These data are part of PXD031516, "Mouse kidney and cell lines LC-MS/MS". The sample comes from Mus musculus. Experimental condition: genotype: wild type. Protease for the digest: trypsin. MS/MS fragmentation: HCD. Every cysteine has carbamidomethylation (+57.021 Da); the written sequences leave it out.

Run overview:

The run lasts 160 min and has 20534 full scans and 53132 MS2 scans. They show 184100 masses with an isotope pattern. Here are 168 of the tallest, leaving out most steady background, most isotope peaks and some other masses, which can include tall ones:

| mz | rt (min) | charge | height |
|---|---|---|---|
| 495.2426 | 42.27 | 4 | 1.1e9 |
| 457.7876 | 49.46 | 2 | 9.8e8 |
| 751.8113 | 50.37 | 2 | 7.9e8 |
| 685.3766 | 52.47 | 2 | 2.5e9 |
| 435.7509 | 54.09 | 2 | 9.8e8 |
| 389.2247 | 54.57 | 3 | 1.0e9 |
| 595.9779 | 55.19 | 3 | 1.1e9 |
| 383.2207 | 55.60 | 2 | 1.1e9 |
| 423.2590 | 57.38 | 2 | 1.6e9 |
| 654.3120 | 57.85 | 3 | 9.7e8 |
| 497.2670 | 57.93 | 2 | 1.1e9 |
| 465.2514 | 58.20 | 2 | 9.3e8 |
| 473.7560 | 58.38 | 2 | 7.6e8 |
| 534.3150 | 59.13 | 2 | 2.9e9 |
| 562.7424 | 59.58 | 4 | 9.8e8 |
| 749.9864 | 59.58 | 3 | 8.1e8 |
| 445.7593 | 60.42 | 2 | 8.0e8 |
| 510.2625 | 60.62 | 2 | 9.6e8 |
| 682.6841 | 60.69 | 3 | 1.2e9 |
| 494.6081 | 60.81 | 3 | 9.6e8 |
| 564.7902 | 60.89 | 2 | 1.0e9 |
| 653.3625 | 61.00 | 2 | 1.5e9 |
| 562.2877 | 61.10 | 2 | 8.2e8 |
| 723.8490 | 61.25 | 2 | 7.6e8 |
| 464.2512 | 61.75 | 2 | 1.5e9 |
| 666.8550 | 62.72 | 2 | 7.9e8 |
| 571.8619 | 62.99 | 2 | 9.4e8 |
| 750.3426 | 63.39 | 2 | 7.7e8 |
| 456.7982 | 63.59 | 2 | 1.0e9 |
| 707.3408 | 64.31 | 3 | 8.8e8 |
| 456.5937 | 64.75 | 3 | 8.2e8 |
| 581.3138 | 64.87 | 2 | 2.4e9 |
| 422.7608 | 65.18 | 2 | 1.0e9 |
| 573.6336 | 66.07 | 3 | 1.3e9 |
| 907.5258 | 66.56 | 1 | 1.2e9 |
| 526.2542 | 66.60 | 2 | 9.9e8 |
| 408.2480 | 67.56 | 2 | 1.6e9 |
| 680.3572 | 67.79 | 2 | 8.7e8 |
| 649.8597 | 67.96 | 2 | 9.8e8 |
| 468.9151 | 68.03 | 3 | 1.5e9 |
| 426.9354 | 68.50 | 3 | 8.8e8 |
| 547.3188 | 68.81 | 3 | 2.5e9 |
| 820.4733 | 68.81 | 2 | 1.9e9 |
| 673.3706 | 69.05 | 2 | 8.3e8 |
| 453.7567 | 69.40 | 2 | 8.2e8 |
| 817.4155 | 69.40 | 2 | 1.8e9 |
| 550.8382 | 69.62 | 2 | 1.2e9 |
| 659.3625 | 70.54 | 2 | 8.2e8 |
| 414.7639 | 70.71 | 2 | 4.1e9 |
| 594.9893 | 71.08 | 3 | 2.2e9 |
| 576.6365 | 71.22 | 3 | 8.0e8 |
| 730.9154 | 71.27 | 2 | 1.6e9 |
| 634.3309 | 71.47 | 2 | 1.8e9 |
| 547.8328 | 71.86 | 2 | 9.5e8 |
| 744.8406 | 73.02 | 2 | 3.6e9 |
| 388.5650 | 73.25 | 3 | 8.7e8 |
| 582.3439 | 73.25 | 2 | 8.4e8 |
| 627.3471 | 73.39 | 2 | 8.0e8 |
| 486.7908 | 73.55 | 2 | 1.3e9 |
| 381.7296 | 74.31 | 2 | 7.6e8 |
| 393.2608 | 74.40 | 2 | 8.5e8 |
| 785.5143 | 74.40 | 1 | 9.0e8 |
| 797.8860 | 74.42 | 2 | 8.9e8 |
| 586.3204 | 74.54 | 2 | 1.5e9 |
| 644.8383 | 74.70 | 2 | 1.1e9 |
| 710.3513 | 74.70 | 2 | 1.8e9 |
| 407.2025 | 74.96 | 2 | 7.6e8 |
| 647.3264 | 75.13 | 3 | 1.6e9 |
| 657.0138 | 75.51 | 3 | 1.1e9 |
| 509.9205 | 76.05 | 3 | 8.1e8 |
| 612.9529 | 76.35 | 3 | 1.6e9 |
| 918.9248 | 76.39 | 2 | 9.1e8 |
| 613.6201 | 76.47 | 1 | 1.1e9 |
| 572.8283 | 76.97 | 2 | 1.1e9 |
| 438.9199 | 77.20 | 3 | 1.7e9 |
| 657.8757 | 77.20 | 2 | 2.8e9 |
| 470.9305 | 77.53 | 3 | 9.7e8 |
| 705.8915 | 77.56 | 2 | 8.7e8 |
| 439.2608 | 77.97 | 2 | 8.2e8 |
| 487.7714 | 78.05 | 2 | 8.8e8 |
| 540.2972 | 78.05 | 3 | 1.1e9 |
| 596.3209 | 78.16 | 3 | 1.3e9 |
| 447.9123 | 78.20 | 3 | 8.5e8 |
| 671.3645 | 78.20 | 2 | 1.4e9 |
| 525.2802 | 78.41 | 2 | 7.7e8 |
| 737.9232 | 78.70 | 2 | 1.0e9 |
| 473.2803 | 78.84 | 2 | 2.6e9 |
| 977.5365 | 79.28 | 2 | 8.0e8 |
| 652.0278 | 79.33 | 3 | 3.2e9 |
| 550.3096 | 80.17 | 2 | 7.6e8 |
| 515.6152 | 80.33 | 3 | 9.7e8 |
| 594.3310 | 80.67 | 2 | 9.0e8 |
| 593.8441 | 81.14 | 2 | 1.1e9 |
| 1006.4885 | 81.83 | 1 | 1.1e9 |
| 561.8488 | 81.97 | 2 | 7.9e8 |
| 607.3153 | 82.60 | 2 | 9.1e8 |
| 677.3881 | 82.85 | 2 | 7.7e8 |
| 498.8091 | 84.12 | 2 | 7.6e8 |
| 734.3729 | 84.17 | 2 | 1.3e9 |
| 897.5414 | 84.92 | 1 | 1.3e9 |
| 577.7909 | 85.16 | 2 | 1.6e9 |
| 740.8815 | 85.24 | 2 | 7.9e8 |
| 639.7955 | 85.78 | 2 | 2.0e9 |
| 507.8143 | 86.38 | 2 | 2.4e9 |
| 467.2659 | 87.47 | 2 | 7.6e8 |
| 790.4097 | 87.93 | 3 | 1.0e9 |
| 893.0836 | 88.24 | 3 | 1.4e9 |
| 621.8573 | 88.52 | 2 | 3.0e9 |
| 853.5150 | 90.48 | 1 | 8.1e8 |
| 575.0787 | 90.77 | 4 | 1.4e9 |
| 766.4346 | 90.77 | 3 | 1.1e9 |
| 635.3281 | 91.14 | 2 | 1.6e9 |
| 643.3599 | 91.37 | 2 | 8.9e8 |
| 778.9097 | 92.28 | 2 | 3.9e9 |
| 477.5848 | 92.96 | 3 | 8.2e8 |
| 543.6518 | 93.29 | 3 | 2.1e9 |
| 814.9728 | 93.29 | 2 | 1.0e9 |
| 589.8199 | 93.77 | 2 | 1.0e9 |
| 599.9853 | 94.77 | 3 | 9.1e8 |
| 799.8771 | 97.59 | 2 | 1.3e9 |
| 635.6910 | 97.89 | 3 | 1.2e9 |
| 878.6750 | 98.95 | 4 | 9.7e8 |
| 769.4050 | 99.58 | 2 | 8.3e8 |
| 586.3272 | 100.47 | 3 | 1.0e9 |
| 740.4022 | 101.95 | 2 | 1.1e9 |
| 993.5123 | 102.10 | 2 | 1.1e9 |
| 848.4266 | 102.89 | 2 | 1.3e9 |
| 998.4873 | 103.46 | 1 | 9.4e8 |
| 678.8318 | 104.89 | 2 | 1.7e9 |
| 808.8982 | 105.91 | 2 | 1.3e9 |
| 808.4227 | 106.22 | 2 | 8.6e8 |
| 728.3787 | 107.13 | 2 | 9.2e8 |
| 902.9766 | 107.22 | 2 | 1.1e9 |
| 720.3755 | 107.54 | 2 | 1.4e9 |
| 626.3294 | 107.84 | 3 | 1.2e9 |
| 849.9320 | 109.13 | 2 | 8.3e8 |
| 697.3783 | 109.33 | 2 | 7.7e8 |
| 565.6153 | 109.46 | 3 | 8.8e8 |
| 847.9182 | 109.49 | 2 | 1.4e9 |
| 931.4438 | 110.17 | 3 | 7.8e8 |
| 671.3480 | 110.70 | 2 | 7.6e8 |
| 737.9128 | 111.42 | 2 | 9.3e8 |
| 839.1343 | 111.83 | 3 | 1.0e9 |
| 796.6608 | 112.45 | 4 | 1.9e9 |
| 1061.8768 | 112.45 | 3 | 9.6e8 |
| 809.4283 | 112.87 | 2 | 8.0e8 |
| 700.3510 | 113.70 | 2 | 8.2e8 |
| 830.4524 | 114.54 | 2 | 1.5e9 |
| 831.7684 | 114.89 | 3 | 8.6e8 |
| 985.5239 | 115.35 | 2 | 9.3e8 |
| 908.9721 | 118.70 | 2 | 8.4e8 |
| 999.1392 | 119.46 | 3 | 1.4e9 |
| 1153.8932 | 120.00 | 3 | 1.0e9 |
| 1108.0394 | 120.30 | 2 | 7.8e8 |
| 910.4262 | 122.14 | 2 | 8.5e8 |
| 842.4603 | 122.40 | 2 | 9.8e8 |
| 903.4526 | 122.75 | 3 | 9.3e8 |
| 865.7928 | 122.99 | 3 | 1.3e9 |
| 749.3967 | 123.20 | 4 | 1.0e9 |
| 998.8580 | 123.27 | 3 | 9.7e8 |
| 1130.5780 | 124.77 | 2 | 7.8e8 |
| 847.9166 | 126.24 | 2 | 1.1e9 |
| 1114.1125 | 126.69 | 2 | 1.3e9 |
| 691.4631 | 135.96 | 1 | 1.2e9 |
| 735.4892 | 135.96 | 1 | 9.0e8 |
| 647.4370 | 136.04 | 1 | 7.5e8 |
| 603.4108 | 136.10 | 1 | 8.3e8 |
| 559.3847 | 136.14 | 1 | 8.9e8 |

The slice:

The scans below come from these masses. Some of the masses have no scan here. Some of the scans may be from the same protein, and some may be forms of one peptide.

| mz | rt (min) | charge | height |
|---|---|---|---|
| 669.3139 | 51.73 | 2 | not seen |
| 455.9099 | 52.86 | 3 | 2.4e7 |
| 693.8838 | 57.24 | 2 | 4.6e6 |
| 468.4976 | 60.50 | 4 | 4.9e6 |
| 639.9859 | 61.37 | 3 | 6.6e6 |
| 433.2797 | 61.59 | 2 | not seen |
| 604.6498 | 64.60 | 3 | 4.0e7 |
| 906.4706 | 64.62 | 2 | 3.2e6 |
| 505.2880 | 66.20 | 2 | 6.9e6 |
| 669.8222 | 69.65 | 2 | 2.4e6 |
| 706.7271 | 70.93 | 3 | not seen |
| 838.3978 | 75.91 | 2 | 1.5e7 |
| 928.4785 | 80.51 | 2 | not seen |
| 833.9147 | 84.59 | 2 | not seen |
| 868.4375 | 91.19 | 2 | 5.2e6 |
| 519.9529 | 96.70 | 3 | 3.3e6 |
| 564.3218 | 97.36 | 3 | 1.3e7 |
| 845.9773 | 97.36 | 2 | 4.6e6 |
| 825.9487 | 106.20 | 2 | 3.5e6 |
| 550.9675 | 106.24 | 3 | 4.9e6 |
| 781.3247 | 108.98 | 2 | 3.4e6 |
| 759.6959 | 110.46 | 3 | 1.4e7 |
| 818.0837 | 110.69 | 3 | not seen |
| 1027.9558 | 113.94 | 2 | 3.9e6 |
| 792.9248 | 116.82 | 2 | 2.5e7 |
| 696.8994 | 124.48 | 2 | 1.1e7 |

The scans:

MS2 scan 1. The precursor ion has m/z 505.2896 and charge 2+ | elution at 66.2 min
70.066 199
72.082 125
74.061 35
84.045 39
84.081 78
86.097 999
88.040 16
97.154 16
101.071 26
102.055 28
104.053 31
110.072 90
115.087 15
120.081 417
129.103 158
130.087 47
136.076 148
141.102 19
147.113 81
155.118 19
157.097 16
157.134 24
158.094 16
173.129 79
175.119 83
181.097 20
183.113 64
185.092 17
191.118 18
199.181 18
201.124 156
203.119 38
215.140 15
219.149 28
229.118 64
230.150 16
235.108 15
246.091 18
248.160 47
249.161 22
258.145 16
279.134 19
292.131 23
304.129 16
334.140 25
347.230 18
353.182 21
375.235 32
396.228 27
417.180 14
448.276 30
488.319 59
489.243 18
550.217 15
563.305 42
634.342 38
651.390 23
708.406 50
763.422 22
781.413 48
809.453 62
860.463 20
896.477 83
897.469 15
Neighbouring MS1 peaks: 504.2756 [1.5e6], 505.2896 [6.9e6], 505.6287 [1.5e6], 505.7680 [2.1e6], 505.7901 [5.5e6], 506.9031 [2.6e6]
Peak annotations: y1 175.119, y3 375.235, y4 488.319, y5 651.390, y6 708.406, y7 809.453, y8 896.477, b2 201.124, y1-NH3 158.094, y7-H2O++ 396.228, b2-H2O 183.113, a2 173.129, immonium T 74.061, immonium L/I 86.097, immonium Y 136.076
Likeliest peptide: ISTGYLLSR
Confidence: very strong
Other candidates: none found
From: Protein mab-21-like 4 (Mab21l4, Q8CEZ4)

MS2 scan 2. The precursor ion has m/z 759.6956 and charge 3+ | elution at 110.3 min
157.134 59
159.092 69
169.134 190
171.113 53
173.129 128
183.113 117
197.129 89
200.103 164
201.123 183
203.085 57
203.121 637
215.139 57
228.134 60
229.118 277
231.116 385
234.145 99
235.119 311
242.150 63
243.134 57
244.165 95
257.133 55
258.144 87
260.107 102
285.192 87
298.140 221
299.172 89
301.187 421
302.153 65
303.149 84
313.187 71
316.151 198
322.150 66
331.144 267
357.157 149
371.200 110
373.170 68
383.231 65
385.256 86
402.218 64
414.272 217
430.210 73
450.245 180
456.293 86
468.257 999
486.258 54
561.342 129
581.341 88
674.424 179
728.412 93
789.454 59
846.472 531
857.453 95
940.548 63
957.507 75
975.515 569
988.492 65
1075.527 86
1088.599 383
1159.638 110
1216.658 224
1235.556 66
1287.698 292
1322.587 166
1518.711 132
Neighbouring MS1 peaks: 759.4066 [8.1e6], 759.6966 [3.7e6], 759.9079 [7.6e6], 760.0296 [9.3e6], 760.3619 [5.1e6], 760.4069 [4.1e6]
Peak annotations: y2 234.145, y3 371.200, y4 468.257, y5 581.341, y6 728.412, y7 857.453, y8 988.492, y9 1075.527, y10 1235.556, y11 1322.587, y13 1518.711, b2 229.118, b3 316.151, b5 486.258, y4-H2O 450.245, b3-H2O 298.140, a2 201.123, internal SLG 258.144, internal PHS 322.150, internal GLC 331.144, internal CPV 357.157, internal DSLG 373.170
Likeliest peptide: LDSLGLCPVSCSMEFIPHSK
Confidence: very strong
Other candidates: none found
From: Translational activator of cytochrome c oxidase 1 (Taco1, Q8K0Z7)
Further peaks fit a co-eluting peptide: VMAGALEGDLFIGPK/2 at m/z 759.41, with b2 231.116, y2 244.165, y3 301.187, b3 302.153, y4 414.272, b5 430.210, y5 561.342, y6 674.424, y7 789.454, y8 846.472, y9 975.515, y10 1088.599, y11 1159.638, y12 1216.658, y13 1287.698

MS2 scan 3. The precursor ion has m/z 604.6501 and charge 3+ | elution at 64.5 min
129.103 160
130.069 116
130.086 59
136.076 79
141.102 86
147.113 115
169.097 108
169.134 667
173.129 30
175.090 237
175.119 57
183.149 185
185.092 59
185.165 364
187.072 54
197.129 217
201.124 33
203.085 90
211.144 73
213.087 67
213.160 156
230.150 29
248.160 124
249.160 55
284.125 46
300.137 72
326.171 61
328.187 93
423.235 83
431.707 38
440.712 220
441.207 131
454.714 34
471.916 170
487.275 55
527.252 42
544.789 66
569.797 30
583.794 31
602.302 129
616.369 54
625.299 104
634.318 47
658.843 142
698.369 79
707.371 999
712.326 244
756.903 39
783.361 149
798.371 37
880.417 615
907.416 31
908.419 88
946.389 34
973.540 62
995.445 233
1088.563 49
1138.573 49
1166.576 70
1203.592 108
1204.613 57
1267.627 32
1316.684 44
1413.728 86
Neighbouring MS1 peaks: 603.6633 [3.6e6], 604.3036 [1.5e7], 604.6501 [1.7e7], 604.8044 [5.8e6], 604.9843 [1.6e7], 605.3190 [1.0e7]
Peak annotations: y1 147.113, y2 248.160, y6 616.369, y9 973.540, y9++ 487.275, y10 1088.563, y10++ 544.789, y11 1203.592, y11++ 602.302, y12 1316.684, y12++ 658.843, y13 1413.728, y13++ 707.371, y14++ 756.903, b2 203.085, b3 300.137, y1-H2O 129.103, y1-NH3 130.086, y2-H2O 230.150, y13-H2O++ 698.369, b9-H2O 908.419, a2 175.090, internal PLD 326.171
Likeliest peptide: MAPVPLDDSNRPASLTK
Confidence: very strong
Other candidates: none found
From: Bcl-2-associated transcription factor 1 (Bclaf1, Q8K019)

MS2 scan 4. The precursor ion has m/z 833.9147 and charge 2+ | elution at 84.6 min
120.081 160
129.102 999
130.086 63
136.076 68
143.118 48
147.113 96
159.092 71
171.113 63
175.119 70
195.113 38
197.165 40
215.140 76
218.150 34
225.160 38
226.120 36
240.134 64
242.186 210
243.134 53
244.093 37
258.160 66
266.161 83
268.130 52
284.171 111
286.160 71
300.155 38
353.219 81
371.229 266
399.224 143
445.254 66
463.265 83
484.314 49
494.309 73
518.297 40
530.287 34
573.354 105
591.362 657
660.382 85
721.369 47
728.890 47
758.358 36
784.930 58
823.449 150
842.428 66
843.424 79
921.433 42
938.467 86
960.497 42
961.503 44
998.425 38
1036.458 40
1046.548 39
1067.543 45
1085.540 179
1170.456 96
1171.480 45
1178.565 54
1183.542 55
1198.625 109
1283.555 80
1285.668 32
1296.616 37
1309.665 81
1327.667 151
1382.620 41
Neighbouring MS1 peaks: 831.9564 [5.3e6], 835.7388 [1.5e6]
Peak annotations: y1 147.113, y2 284.171, y4 494.309, y5 591.362, y6 758.358, y7 921.433, y8 1036.458, y10 1296.616, b2 242.186, b3 371.229, b4 484.314, y1-H2O 129.102, y1-NH3 130.086, y2-H2O 266.161, y6-H3PO4 660.382, y7-H3PO4 823.449, y8-H3PO4 938.467, y9-H3PO4 1085.540, y10-H3PO4 1198.625, y11-H3PO4 1327.667, b2-NH3 225.160, b3-H2O 353.219, b11-H3PO4 1285.668, parent-H3PO4++ 784.930, internal PP 195.113, internal EL-CO 215.140, internal EL 243.134, internal PPLH 445.254, internal KELF 518.297, immonium F 120.081, immonium Y 136.076
Likeliest peptide: LKELFDYS(ph)PPLHK
Confidence: very strong
Other candidates: none found
From: Bcl-2-associated transcription factor 1 (Bclaf1, Q8K019)

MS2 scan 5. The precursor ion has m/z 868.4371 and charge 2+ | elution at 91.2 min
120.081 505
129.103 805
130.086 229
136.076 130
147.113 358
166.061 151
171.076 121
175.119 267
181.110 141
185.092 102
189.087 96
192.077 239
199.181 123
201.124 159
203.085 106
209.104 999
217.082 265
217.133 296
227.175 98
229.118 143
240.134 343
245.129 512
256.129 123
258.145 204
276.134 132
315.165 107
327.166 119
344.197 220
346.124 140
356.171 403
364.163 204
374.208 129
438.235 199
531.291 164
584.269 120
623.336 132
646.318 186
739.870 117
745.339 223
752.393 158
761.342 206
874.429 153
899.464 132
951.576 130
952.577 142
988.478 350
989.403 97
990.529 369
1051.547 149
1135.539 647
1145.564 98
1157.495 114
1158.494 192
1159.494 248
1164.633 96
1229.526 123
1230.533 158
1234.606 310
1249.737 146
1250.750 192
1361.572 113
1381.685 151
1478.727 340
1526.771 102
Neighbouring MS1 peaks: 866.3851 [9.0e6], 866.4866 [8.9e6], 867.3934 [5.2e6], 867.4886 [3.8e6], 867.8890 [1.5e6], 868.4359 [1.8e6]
Peak annotations: y1 175.119, y4 531.291, y5 646.318, y6 761.342, y7 874.429, y8 988.478, y9 1135.539, y10 1234.606, y11 1381.685, y12 1478.727, y12++ 739.870, b2 258.145, b2-H2O 240.134, internal PFV 344.197, immonium F 120.081
Likeliest peptide: EKPFVFNLDDENIR
Confidence: very strong
Other candidates: none found
From: Pleckstrin homology domain-containing family A member 2 (Plekha2, Q9ERS5)

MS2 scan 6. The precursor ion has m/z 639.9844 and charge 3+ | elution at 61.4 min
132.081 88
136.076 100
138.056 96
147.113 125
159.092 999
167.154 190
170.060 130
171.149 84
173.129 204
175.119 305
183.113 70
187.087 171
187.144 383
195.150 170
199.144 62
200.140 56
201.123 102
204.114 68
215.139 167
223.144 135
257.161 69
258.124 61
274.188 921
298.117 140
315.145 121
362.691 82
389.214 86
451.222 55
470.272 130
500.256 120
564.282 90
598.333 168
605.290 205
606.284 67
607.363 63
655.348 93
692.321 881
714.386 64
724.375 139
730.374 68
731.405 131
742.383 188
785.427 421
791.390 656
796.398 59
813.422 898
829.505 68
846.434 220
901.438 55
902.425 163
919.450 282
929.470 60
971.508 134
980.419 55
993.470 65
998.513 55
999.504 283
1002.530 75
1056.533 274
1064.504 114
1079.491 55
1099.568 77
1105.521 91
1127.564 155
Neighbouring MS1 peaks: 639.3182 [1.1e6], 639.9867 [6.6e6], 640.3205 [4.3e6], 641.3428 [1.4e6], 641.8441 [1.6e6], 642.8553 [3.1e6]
Peak annotations: y1 175.119, y2 274.188, y3 389.214, y5 605.290, y6 692.321, y7 791.390, y8 919.450, y9 1105.521, b4 470.272, b5 598.333, b6 655.348, b7 742.383, b8 813.422, b9 999.504, b9++ 500.256, b10 1127.564, b10++ 564.282, y2-NH3 257.161, y8-H2O 901.438, y8-NH3 902.425, y8-H2O++ 451.222, b7-H2O 724.375, b7-H2O++ 362.691, b8-NH3 796.398, a7 714.386, a8 785.427, a9 971.508, a10 1099.568, internal AW 258.124, internal WQ 315.145, immonium W 159.092
Likeliest peptide: REALQGSAWQVSSEDVR
Confidence: very strong
Other candidates: none found
From: Ribosomal biogenesis protein LAS1L (Las1l, A2BE28)

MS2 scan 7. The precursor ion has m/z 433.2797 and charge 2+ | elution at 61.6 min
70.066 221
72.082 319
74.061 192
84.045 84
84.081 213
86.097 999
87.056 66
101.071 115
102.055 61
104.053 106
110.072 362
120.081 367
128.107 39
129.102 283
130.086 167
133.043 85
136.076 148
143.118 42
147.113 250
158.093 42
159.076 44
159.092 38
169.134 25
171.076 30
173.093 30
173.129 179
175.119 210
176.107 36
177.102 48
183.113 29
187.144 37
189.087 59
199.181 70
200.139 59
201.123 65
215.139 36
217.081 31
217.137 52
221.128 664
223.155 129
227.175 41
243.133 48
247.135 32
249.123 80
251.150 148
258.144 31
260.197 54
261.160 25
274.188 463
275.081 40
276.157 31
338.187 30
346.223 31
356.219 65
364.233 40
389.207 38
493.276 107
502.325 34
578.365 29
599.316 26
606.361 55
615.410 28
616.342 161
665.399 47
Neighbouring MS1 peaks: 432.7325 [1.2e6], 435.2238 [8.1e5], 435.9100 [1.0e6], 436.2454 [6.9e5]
Peak annotations: y1 147.113, y2 260.197, y4 502.325, y5 615.410, b2 251.150, b3 364.233, b4 493.276, b5 606.361, y1-H2O 129.102, y1-NH3 130.086, b3-H2O 346.223, a2 223.155, a5 578.365, internal LIE 356.219, immonium E-H2O 84.045, immonium K-NH3 84.081, immonium L/I 86.097, immonium E 102.055, immonium H 110.072
Likeliest peptide: HLIELLK
Confidence: very strong
Other candidates: none found
From: Origin recognition complex subunit 4 (Orc4, O88708) (or a close relative)

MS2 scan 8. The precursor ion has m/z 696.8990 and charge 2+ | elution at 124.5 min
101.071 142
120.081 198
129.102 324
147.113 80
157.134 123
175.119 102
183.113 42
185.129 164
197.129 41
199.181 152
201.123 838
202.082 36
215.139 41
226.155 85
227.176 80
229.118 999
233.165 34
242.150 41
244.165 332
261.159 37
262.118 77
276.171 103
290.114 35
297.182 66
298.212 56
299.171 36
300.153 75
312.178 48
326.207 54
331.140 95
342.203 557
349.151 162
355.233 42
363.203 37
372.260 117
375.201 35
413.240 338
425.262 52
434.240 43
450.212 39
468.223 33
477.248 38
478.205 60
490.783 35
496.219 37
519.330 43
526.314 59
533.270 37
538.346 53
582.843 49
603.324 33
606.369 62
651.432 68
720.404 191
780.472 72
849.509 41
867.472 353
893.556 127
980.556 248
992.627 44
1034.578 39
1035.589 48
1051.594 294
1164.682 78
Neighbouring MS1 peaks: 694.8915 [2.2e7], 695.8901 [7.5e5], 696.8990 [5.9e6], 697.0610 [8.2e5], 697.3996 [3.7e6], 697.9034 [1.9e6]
Peak annotations: y1 147.113, y2 244.165, y3 372.260, y4 519.330, y6 720.404, y7 867.472, y7++ 434.240, y8 980.556, y8++ 490.783, y9 1051.594, y10 1164.682, y10++ 582.843, b2 229.118, b3 342.203, b4 413.240, y1-H2O 129.102, y2-H2O 226.155, y3-NH3 355.233, a2 201.123, internal LA-CO 157.134, internal LA 185.129, internal LL-CO 199.181, internal NS 202.082, internal LL 227.176, internal LF-CO 233.165, internal LF 261.159, internal FN 262.118, internal FK 276.171, internal LLA 298.212, internal FNS-H2O 331.140, internal FNS 349.151, internal SFK 363.203, internal LFN 375.201, internal NSFK 477.248, internal FNSF 496.219, immonium F 120.081
Likeliest peptide: DLLALFNSFKPK
Confidence: very strong
Other candidates: none found
From: ESF1 homolog (Esf1, Q3V1V3)

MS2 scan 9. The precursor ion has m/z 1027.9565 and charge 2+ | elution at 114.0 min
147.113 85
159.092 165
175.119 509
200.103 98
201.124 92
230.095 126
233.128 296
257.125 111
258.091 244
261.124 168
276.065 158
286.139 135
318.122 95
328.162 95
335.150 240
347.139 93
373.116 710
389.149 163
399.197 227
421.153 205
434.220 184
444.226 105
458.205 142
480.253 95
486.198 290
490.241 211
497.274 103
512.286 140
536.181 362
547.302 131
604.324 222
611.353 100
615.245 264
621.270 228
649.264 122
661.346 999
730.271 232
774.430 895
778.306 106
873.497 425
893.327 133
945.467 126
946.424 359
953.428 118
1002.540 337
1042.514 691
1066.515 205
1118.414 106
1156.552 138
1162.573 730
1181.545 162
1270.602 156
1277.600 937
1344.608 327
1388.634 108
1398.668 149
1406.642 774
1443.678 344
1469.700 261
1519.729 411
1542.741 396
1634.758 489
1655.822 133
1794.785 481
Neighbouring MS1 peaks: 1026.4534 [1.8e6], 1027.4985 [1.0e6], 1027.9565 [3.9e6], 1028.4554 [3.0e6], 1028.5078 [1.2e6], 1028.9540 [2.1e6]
Peak annotations: y1 175.119, y2 335.150, y3 434.220, y4 547.302, y5 604.324, y6 661.346, y7 774.430, y8 873.497, y9 1002.540, y10 1162.573, y11 1277.600, y12 1406.642, y13 1519.729, y14 1634.758, y15 1794.785, y16++ 946.424, b2 261.124, b3 421.153, b4 536.181, b5 649.264, b6 778.306, b7 893.327, y2-NH3 318.122, y12-H2O 1388.634, a2 233.128, a5 621.270, internal PC-CO 230.095, internal PC 258.091, internal CD 276.065, internal PCD 373.116, internal CDL 389.149, internal PCDLE 615.245, internal PCDLED 730.271
Likeliest peptide: YPCDLEDCEVLGGLVCR
Confidence: very strong
Other candidates: none found
From: FERM domain-containing protein 8 (Frmd8, Q3UFK8)
Further peaks fit a co-eluting peptide: GAQAAIVVYDITNEESFAR/2 at m/z 1027.52, with b3 257.125, b4 328.162, b5 399.197, y4 480.253, b6 512.286, b7 611.353, y8 953.428, y9 1066.515, y10 1181.545, y11 1344.608, y12 1443.678, y13 1542.741, y14 1655.822

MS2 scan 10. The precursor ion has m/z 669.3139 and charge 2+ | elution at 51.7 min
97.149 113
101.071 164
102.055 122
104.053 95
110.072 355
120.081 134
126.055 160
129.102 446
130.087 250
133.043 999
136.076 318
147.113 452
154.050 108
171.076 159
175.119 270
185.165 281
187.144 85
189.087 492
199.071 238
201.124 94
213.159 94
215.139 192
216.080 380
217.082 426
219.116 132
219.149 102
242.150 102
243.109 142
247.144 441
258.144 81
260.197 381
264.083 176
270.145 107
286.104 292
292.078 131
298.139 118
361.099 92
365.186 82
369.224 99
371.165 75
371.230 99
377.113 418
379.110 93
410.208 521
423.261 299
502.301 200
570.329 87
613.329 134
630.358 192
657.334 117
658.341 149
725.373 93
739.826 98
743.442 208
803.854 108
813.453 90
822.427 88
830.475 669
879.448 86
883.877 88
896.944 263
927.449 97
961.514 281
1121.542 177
Peak annotations: y1 147.113, y2 260.197, y4 502.301, y5 630.358, y6 743.442, y7 830.475, y8 961.514, y9 1121.542, b2 217.082, b3 377.113, y1-H2O 129.102, y1-NH3 130.087, y3-NH3 371.230, y5-NH3 613.329, y7-NH3 813.453, b2-H2O 199.071, a2 189.087, internal CMS-H2O 361.099, internal QNQ 371.165, internal CMS 379.110, immonium Q 101.071, immonium E 102.055, immonium M 104.053, immonium C(cam) 133.043
Likeliest peptide: SECMSLQNQIK
Confidence: very strong
Other candidates: none found
From: HAUS augmin-like complex, subunit 6 (Haus6, Q6NV99)

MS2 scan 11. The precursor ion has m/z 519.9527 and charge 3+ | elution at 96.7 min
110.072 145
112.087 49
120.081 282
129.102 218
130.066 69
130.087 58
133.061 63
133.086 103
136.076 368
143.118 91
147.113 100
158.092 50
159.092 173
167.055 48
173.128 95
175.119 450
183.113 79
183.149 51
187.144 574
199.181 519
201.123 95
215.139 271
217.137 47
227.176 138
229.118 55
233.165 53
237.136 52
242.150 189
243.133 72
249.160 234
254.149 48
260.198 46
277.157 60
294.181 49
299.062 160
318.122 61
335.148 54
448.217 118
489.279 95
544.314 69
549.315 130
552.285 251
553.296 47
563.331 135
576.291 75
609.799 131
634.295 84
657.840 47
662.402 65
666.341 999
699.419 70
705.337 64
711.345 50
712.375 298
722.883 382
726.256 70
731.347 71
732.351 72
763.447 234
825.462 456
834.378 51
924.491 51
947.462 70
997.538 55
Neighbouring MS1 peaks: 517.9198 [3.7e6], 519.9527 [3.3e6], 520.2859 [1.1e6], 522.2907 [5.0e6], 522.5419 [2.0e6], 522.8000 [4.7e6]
Peak annotations: y1 175.119, y2 335.148, y4 576.291, y5 705.337, y6 834.378, y7 947.462, y8++ 552.285, y9++ 609.799, y10++ 666.341, y11++ 722.883, b2 227.176, y1-NH3 158.092, y2-NH3 318.122, a2 199.181, immonium R-NH3 112.087
Likeliest peptide: LLLDRLEEQICR
Confidence: very strong
Other candidates: none found
From: HAUS augmin-like complex, subunit 6 (Haus6, Q6NV99)

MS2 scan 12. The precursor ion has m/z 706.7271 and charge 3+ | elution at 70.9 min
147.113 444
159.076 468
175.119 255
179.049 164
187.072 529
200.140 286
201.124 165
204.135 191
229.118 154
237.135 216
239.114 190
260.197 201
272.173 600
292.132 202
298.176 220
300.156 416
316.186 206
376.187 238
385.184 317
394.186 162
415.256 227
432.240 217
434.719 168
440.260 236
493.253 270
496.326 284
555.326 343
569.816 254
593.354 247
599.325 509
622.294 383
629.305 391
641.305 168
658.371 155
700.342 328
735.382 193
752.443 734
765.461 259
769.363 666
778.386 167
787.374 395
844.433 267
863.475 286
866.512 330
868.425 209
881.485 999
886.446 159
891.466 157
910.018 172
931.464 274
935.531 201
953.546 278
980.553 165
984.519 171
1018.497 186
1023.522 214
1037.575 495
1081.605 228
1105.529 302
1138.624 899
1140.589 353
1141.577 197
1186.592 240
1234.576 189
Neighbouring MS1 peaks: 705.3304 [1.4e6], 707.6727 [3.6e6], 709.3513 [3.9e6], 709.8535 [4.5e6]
Peak annotations: y1 147.113, y2 260.197, y4 496.326, y7 752.443, y8 881.485, y9 980.553, y10 1037.575, y17++ 910.018, b2 187.072, b3 300.156, b5 555.326, b7 765.461, b8 866.512, b9 953.546, b10 1081.605, b11 1138.624, b11++ 569.816, y8-H2O 863.475, y8-H2O++ 432.240, b9-H2O 935.531, a2 159.076, internal VE-CO 201.124, internal VE 229.118, internal HV 237.135, internal GAQH 394.186
Likeliest peptide: DALVRPLTSQGVEGAQHVIK
Confidence: very strong
Other candidates: none found
From: Replication factor C subunit 1 (Rfc1, P35601)
Further peaks fit a co-eluting peptide: HTFSGVASVESSSGEAFHVGK/3 at m/z 707.34, with y2 204.135, b2 239.114, y4 440.260, b6 629.305, y6 658.371, b7 700.342, b8 787.374, y8 844.433, b9 886.446, y9 931.464, y10 1018.497, y11 1105.529, y12 1234.576

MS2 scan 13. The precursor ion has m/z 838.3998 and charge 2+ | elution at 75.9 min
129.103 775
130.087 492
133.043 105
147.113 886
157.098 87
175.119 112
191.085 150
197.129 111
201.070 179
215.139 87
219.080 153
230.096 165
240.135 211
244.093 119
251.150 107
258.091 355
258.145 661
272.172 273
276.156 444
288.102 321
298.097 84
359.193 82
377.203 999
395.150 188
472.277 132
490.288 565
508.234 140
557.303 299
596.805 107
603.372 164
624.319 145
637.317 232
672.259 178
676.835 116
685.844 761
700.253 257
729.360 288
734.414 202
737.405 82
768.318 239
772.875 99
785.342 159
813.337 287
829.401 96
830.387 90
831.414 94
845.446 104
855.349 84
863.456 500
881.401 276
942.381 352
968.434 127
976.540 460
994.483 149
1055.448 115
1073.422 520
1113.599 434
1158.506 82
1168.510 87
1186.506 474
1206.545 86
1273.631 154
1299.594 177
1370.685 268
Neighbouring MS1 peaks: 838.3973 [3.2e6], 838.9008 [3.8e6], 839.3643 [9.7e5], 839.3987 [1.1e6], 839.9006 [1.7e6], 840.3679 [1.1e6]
Peak annotations: y1 147.113, y2 276.156, b2 258.145, y1-H2O 129.103, y1-NH3 130.087, y11-H2O 1158.506, b2-H2O 240.135, b10-NH3 1168.510, parent-H2O++ 829.401
Likeliest peptide: KENKEQNQGESAGEK
Confidence: weak
Other candidates: none found
From: Tubulin polyglutamylase TTLL13 (Ttll13, A4Q9F6), if the peptide is right

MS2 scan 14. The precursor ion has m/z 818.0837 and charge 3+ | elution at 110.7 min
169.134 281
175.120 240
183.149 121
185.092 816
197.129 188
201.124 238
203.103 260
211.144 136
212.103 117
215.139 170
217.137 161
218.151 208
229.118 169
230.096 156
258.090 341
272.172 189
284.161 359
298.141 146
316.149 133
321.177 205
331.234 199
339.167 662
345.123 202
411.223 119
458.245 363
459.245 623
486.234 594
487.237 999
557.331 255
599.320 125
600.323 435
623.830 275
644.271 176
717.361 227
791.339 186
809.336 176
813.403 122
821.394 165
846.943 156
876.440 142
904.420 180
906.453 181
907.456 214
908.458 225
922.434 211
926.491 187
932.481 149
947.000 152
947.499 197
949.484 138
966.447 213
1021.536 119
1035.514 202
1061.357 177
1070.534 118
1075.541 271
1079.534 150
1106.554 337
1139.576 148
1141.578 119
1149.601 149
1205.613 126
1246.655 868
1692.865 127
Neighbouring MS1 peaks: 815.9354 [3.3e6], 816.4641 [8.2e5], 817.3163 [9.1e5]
Peak annotations: y3 321.177, y7 821.394, y8 949.484, y10 1149.601, y11 1246.655, y11++ 623.830, y15 1692.865, y15++ 846.943, y17++ 947.000, y19++ 1075.541, y19+++ 717.361, b2 203.103, b2-H2O 185.092, b3-H2O 284.161, internal PCS 345.123, internal PCSLGE 644.271, y17++ isotope 947.499
Likeliest peptide: TTVPCSLGEFLPSLKEEEISSK at M+1
Confidence: strong
Other candidates: none found
From: HAUS augmin-like complex, subunit 6 (Haus6, Q6NV99)

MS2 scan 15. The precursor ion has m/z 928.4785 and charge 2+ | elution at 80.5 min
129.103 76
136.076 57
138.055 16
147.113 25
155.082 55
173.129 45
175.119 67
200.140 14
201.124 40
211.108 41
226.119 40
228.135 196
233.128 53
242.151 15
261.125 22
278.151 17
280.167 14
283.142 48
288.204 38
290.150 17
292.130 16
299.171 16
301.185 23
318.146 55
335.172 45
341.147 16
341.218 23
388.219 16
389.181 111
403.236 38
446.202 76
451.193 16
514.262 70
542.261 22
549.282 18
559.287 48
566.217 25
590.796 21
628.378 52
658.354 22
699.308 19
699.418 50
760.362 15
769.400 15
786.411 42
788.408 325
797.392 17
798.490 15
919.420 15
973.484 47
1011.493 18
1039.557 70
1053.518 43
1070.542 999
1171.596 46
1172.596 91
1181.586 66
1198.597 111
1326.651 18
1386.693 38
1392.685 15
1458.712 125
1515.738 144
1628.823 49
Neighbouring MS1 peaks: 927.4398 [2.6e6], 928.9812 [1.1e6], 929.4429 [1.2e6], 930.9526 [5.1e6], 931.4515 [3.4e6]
Peak annotations: y1 175.119, y2 288.204, y4 549.282, y7 788.408, y9 973.484, y10 1070.542, y11 1198.597, y13 1458.712, y14 1515.738, y15 1628.823, b2 228.135, b3 341.218, b6 658.354, b7 786.411, y10-NH3 1053.518, y11-H2O++ 590.796, b2-NH3 211.108, a2 200.140, internal GP 155.082, internal QP 226.119, internal PY-CO 233.128, internal QL 242.151, internal PY 261.125, internal QPG 283.142, internal YQ 292.130, internal QLG 299.171, internal GPY 318.146, internal PYQ 389.181, internal GPYQ 446.202, immonium Y 136.076
Likeliest peptide: VQLGPYQPGQPAACTLR
Confidence: very strong
Other candidates: none found
From: FERM domain-containing protein 8 (Frmd8, Q3UFK8)

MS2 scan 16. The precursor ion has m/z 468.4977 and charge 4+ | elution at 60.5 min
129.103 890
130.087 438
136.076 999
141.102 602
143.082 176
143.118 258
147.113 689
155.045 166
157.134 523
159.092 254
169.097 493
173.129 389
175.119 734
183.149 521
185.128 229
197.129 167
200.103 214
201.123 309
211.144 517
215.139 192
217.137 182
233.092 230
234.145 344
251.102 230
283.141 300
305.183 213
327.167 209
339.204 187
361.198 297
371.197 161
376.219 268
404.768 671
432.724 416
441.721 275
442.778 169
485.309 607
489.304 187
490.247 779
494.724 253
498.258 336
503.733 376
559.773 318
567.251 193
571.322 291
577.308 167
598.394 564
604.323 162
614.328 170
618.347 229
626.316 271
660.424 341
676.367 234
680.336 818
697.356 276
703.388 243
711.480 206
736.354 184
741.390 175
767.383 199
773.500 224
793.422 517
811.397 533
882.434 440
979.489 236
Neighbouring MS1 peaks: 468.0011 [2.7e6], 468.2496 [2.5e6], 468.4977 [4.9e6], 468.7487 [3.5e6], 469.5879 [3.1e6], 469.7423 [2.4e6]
Peak annotations: y1 175.119, y2 361.198, y3 498.258, y4 626.316, y5 697.356, y6 811.397, y7 882.434, y7++ 441.721, y8 979.489, y8++ 490.247, y8+++ 327.167, b2 185.128, b7 680.336, b8 793.422, b13-H2O++ 614.328, a2 157.134, internal PAN 283.141, immonium W 159.092
Likeliest peptide: IASHGVDLVPANAQHWR
Confidence: very strong
Other candidates: none found
From: Protein mab-21-like 4 (Mab21l4, Q8CEZ4)
Further peaks fit a co-eluting peptide: QGMKPEHAGSLIELAASK/4 at m/z 467.50, with y1 147.113, y2 234.145, y3 305.183, y4 376.219, y5 489.304, y6 618.347

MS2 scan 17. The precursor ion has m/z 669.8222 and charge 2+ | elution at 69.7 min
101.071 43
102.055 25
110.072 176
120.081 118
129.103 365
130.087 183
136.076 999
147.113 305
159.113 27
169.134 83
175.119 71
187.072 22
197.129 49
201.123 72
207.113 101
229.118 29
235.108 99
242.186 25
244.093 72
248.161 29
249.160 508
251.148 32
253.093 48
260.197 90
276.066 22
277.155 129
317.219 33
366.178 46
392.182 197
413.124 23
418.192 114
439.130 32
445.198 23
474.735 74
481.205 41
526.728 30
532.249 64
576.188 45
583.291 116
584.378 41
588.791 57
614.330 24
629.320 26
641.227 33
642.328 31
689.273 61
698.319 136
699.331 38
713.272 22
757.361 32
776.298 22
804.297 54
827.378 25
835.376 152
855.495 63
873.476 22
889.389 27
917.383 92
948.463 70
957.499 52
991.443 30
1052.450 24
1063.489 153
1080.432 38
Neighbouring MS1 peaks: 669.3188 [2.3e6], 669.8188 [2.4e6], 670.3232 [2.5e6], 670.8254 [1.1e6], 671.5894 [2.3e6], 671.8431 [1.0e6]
Peak annotations: no assignments
Likeliest peptide: no peptide assigned

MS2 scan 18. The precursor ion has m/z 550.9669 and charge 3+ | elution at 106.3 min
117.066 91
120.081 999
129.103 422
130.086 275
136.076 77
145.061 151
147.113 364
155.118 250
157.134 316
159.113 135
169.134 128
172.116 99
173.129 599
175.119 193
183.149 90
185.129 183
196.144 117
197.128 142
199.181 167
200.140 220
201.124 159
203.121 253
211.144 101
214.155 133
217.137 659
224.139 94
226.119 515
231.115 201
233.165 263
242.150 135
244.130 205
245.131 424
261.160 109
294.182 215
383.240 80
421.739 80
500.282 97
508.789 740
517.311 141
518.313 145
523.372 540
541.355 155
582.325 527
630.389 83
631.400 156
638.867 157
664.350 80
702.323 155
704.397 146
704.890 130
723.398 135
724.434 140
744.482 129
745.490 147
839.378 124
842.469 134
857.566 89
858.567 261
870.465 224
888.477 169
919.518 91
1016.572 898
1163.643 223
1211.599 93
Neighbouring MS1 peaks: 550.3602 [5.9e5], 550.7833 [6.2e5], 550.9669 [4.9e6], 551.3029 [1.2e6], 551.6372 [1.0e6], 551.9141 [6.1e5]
Peak annotations: y1 147.113, y2 294.182, y5 664.350, y7 919.518, y8 1016.572, y8++ 508.789, y9 1163.643, y9++ 582.325, y10++ 638.867, b2 145.061, b3 244.130, y1-H2O 129.103, y1-NH3 130.086, y8-NH3++ 500.282, b3-H2O 226.119, a2 117.066, internal PVRPCL 723.398, immonium F 120.081
Likeliest peptide: GSVMLFPVRPCLFK
Confidence: very strong
Other candidates: none found
From: tRNA (34-2'-O)-methyltransferase regulator WDR6 (Wdr6, Q99ME2)

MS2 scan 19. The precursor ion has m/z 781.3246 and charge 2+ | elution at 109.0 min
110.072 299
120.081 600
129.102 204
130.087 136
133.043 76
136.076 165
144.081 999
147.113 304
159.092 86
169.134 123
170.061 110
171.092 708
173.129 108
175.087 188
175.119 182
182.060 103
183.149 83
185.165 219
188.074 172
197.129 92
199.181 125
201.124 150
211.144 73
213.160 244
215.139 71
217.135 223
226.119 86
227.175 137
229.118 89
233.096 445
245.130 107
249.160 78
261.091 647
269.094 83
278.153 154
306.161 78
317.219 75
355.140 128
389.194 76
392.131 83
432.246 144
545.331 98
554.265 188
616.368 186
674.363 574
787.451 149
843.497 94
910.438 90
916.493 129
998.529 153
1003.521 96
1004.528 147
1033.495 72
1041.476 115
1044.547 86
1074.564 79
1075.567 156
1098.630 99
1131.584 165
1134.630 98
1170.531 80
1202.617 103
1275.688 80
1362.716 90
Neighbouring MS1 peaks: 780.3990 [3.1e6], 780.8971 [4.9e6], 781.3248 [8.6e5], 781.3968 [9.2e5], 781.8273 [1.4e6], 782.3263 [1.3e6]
Peak annotations: y1 147.113, y2 278.153, y4 554.265, y7 910.438, y8 1041.476, b2 261.091, b3 392.131, y1-H2O 129.102, y1-NH3 130.087, a2 233.096, immonium F 120.081
Likeliest peptide: MEMEMEQVFEMK
Confidence: very strong
Other candidates: none found
From: Septin-7 (Septin7, O55131)
Further peaks fit a co-eluting peptide: VLFASQEIPASPFR/2 at m/z 781.43, with y1 175.119, b2 213.160, y6 674.363, y7 787.451, y8 916.493, y9 1044.547, y10 1131.584, y11 1202.617

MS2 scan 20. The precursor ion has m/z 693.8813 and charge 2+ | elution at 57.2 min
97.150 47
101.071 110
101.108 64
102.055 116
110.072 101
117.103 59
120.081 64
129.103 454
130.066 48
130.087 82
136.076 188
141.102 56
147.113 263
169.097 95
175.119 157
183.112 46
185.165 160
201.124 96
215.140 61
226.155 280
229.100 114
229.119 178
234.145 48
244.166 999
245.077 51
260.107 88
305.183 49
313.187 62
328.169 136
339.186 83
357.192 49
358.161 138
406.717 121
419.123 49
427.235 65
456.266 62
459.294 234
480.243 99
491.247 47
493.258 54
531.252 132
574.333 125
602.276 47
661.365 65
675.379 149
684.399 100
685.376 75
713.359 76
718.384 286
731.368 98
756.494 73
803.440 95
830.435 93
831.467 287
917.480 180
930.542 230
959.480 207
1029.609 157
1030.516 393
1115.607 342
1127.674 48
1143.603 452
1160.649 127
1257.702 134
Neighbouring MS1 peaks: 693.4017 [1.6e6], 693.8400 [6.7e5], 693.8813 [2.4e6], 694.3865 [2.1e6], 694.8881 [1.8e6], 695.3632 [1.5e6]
Peak annotations: y1 147.113, y2 244.166, b5 531.252, b7 731.368, b8 830.435, b9 959.480, b9++ 480.243, b10 1030.516, b11 1143.603, y1-H2O 129.103, y1-NH3 130.087, b7-H2O 713.359, b8-H2O++ 406.717, a11 1115.607, parent-NH3++ 685.376, immonium K 101.108, immonium E 102.055
Likeliest peptide: RGTTDLSVEALPK
Confidence: very strong
Other candidates: none found
From: ESF1 homolog (Esf1, Q3V1V3)
Further peaks fit a co-eluting peptide: KPMVVLGSSALQR/2 at m/z 693.40, with y1 175.119, b2 226.155, b4 456.266, y5 574.333, y6 661.365, y7 718.384, y8 831.467, y9 930.542, y10 1029.609, y11 1160.649, y12 1257.702

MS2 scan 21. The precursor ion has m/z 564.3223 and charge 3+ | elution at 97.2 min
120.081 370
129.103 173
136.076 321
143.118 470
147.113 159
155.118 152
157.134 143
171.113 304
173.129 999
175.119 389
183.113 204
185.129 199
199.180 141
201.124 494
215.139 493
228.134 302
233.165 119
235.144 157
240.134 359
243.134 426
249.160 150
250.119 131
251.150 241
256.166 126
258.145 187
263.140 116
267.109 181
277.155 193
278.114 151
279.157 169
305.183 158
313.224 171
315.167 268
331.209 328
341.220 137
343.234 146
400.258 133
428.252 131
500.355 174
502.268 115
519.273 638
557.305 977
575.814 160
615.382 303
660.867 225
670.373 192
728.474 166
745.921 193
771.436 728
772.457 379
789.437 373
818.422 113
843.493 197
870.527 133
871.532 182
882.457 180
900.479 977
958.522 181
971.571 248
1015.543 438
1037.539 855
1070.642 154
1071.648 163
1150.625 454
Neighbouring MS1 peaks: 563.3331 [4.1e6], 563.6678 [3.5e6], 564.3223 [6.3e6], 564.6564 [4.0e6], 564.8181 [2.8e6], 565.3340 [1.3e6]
Peak annotations: y1 175.119, y3 331.209, y5 557.305, y5++ 279.157, y7 771.436, y8 900.479, y9 1037.539, y9++ 519.273, y10 1150.625, y10++ 575.814, y12++ 660.867, y14++ 745.921, y15++ 789.437, b2 201.124, b3 258.145, b5 428.252, b2-H2O 183.113, b3-H2O 240.134, a2 173.129, a5 400.258, internal TL 215.139, internal GIG 228.134, internal LH 251.150, internal HE 267.109, internal SGIG 315.167, internal GIGI 341.220
Likeliest peptide: LSGIGILHETLPEVGR
Confidence: very strong
Other candidates: none found
From: HAUS augmin-like complex, subunit 6 (Haus6, Q6NV99)
Further peaks fit a co-eluting peptide: LGDDIDLIVR/2 at m/z 564.82, with b2 171.113, y4 500.355, y5 615.382, y7 843.493, y8 958.522, y9 1015.543

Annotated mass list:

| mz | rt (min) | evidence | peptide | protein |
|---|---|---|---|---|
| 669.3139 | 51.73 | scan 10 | SECMSLQNQIK | Haus6 |
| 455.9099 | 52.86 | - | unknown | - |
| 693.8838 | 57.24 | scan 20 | RGTTDLSVEALPK | Esf1 |
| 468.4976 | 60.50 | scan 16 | IASHGVDLVPANAQHWR | Mab21l4 |
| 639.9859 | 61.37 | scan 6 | REALQGSAWQVSSEDVR | Las1l |
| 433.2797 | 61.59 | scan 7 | HLIELLK | Orc4 (or a close relative) |
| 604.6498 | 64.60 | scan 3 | MAPVPLDDSNRPASLTK | Bclaf1 |
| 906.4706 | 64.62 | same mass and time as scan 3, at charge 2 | MAPVPLDDSNRPASLTK | Bclaf1 |
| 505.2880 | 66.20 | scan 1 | ISTGYLLSR | Mab21l4 |
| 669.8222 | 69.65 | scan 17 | unknown | - |
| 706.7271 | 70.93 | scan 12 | DALVRPLTSQGVEGAQHVIK | Rfc1 |
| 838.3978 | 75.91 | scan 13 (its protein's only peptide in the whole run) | KENKEQNQGESAGEK (only a guess) | Ttll13, if the peptide is right (rests on one peptide) |
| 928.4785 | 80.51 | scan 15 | VQLGPYQPGQPAACTLR | Frmd8 |
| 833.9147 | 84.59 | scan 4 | LKELFDYS(ph)PPLHK | Bclaf1 |
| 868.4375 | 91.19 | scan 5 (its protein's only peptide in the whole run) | EKPFVFNLDDENIR | Plekha2 (rests on one peptide) |
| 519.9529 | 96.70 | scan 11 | LLLDRLEEQICR | Haus6 |
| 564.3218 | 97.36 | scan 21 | LSGIGILHETLPEVGR | Haus6 |
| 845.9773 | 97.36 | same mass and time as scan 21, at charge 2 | LSGIGILHETLPEVGR | Haus6 |
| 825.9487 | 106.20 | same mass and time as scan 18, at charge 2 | GSVMLFPVRPCLFK | Wdr6 |
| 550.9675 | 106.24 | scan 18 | GSVMLFPVRPCLFK | Wdr6 |
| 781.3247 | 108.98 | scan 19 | MEMEMEQVFEMK | Septin7 |
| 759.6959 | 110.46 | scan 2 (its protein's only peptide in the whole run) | LDSLGLCPVSCSMEFIPHSK | Taco1 (rests on one peptide) |
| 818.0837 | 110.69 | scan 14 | TTVPCSLGEFLPSLKEEEISSK at M+1 | Haus6 |
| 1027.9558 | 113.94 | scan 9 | YPCDLEDCEVLGGLVCR | Frmd8 |
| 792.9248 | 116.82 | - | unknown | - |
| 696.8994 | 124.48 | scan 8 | DLLALFNSFKPK | Esf1 |

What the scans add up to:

- Scans 1 and 16: 2 peptides of Protein mab-21-like 4 (Mab21l4, Q8CEZ4). These scans cover residues 236-261 of its 452 residues.
- Scans 3 and 4: 2 peptides of Bcl-2-associated transcription factor 1 (Bclaf1, Q8K019). These scans cover residues 503-515 and 549-565 of its 919 residues.
- Scans 8 and 20: 2 peptides of ESF1 homolog (Esf1, Q3V1V3). These scans cover residues 172-184 and 358-369 of its 845 residues.
- Scans 9 and 15: 2 peptides of FERM domain-containing protein 8 (Frmd8, Q3UFK8). These scans cover residues 161-194 of its 466 residues.
- Scans 10, 11, 14 and 21: 4 peptides of HAUS augmin-like complex, subunit 6 (Haus6, Q6NV99). These scans cover residues 205-215, 278-289, 754-769 and 903-924 of its 933 residues.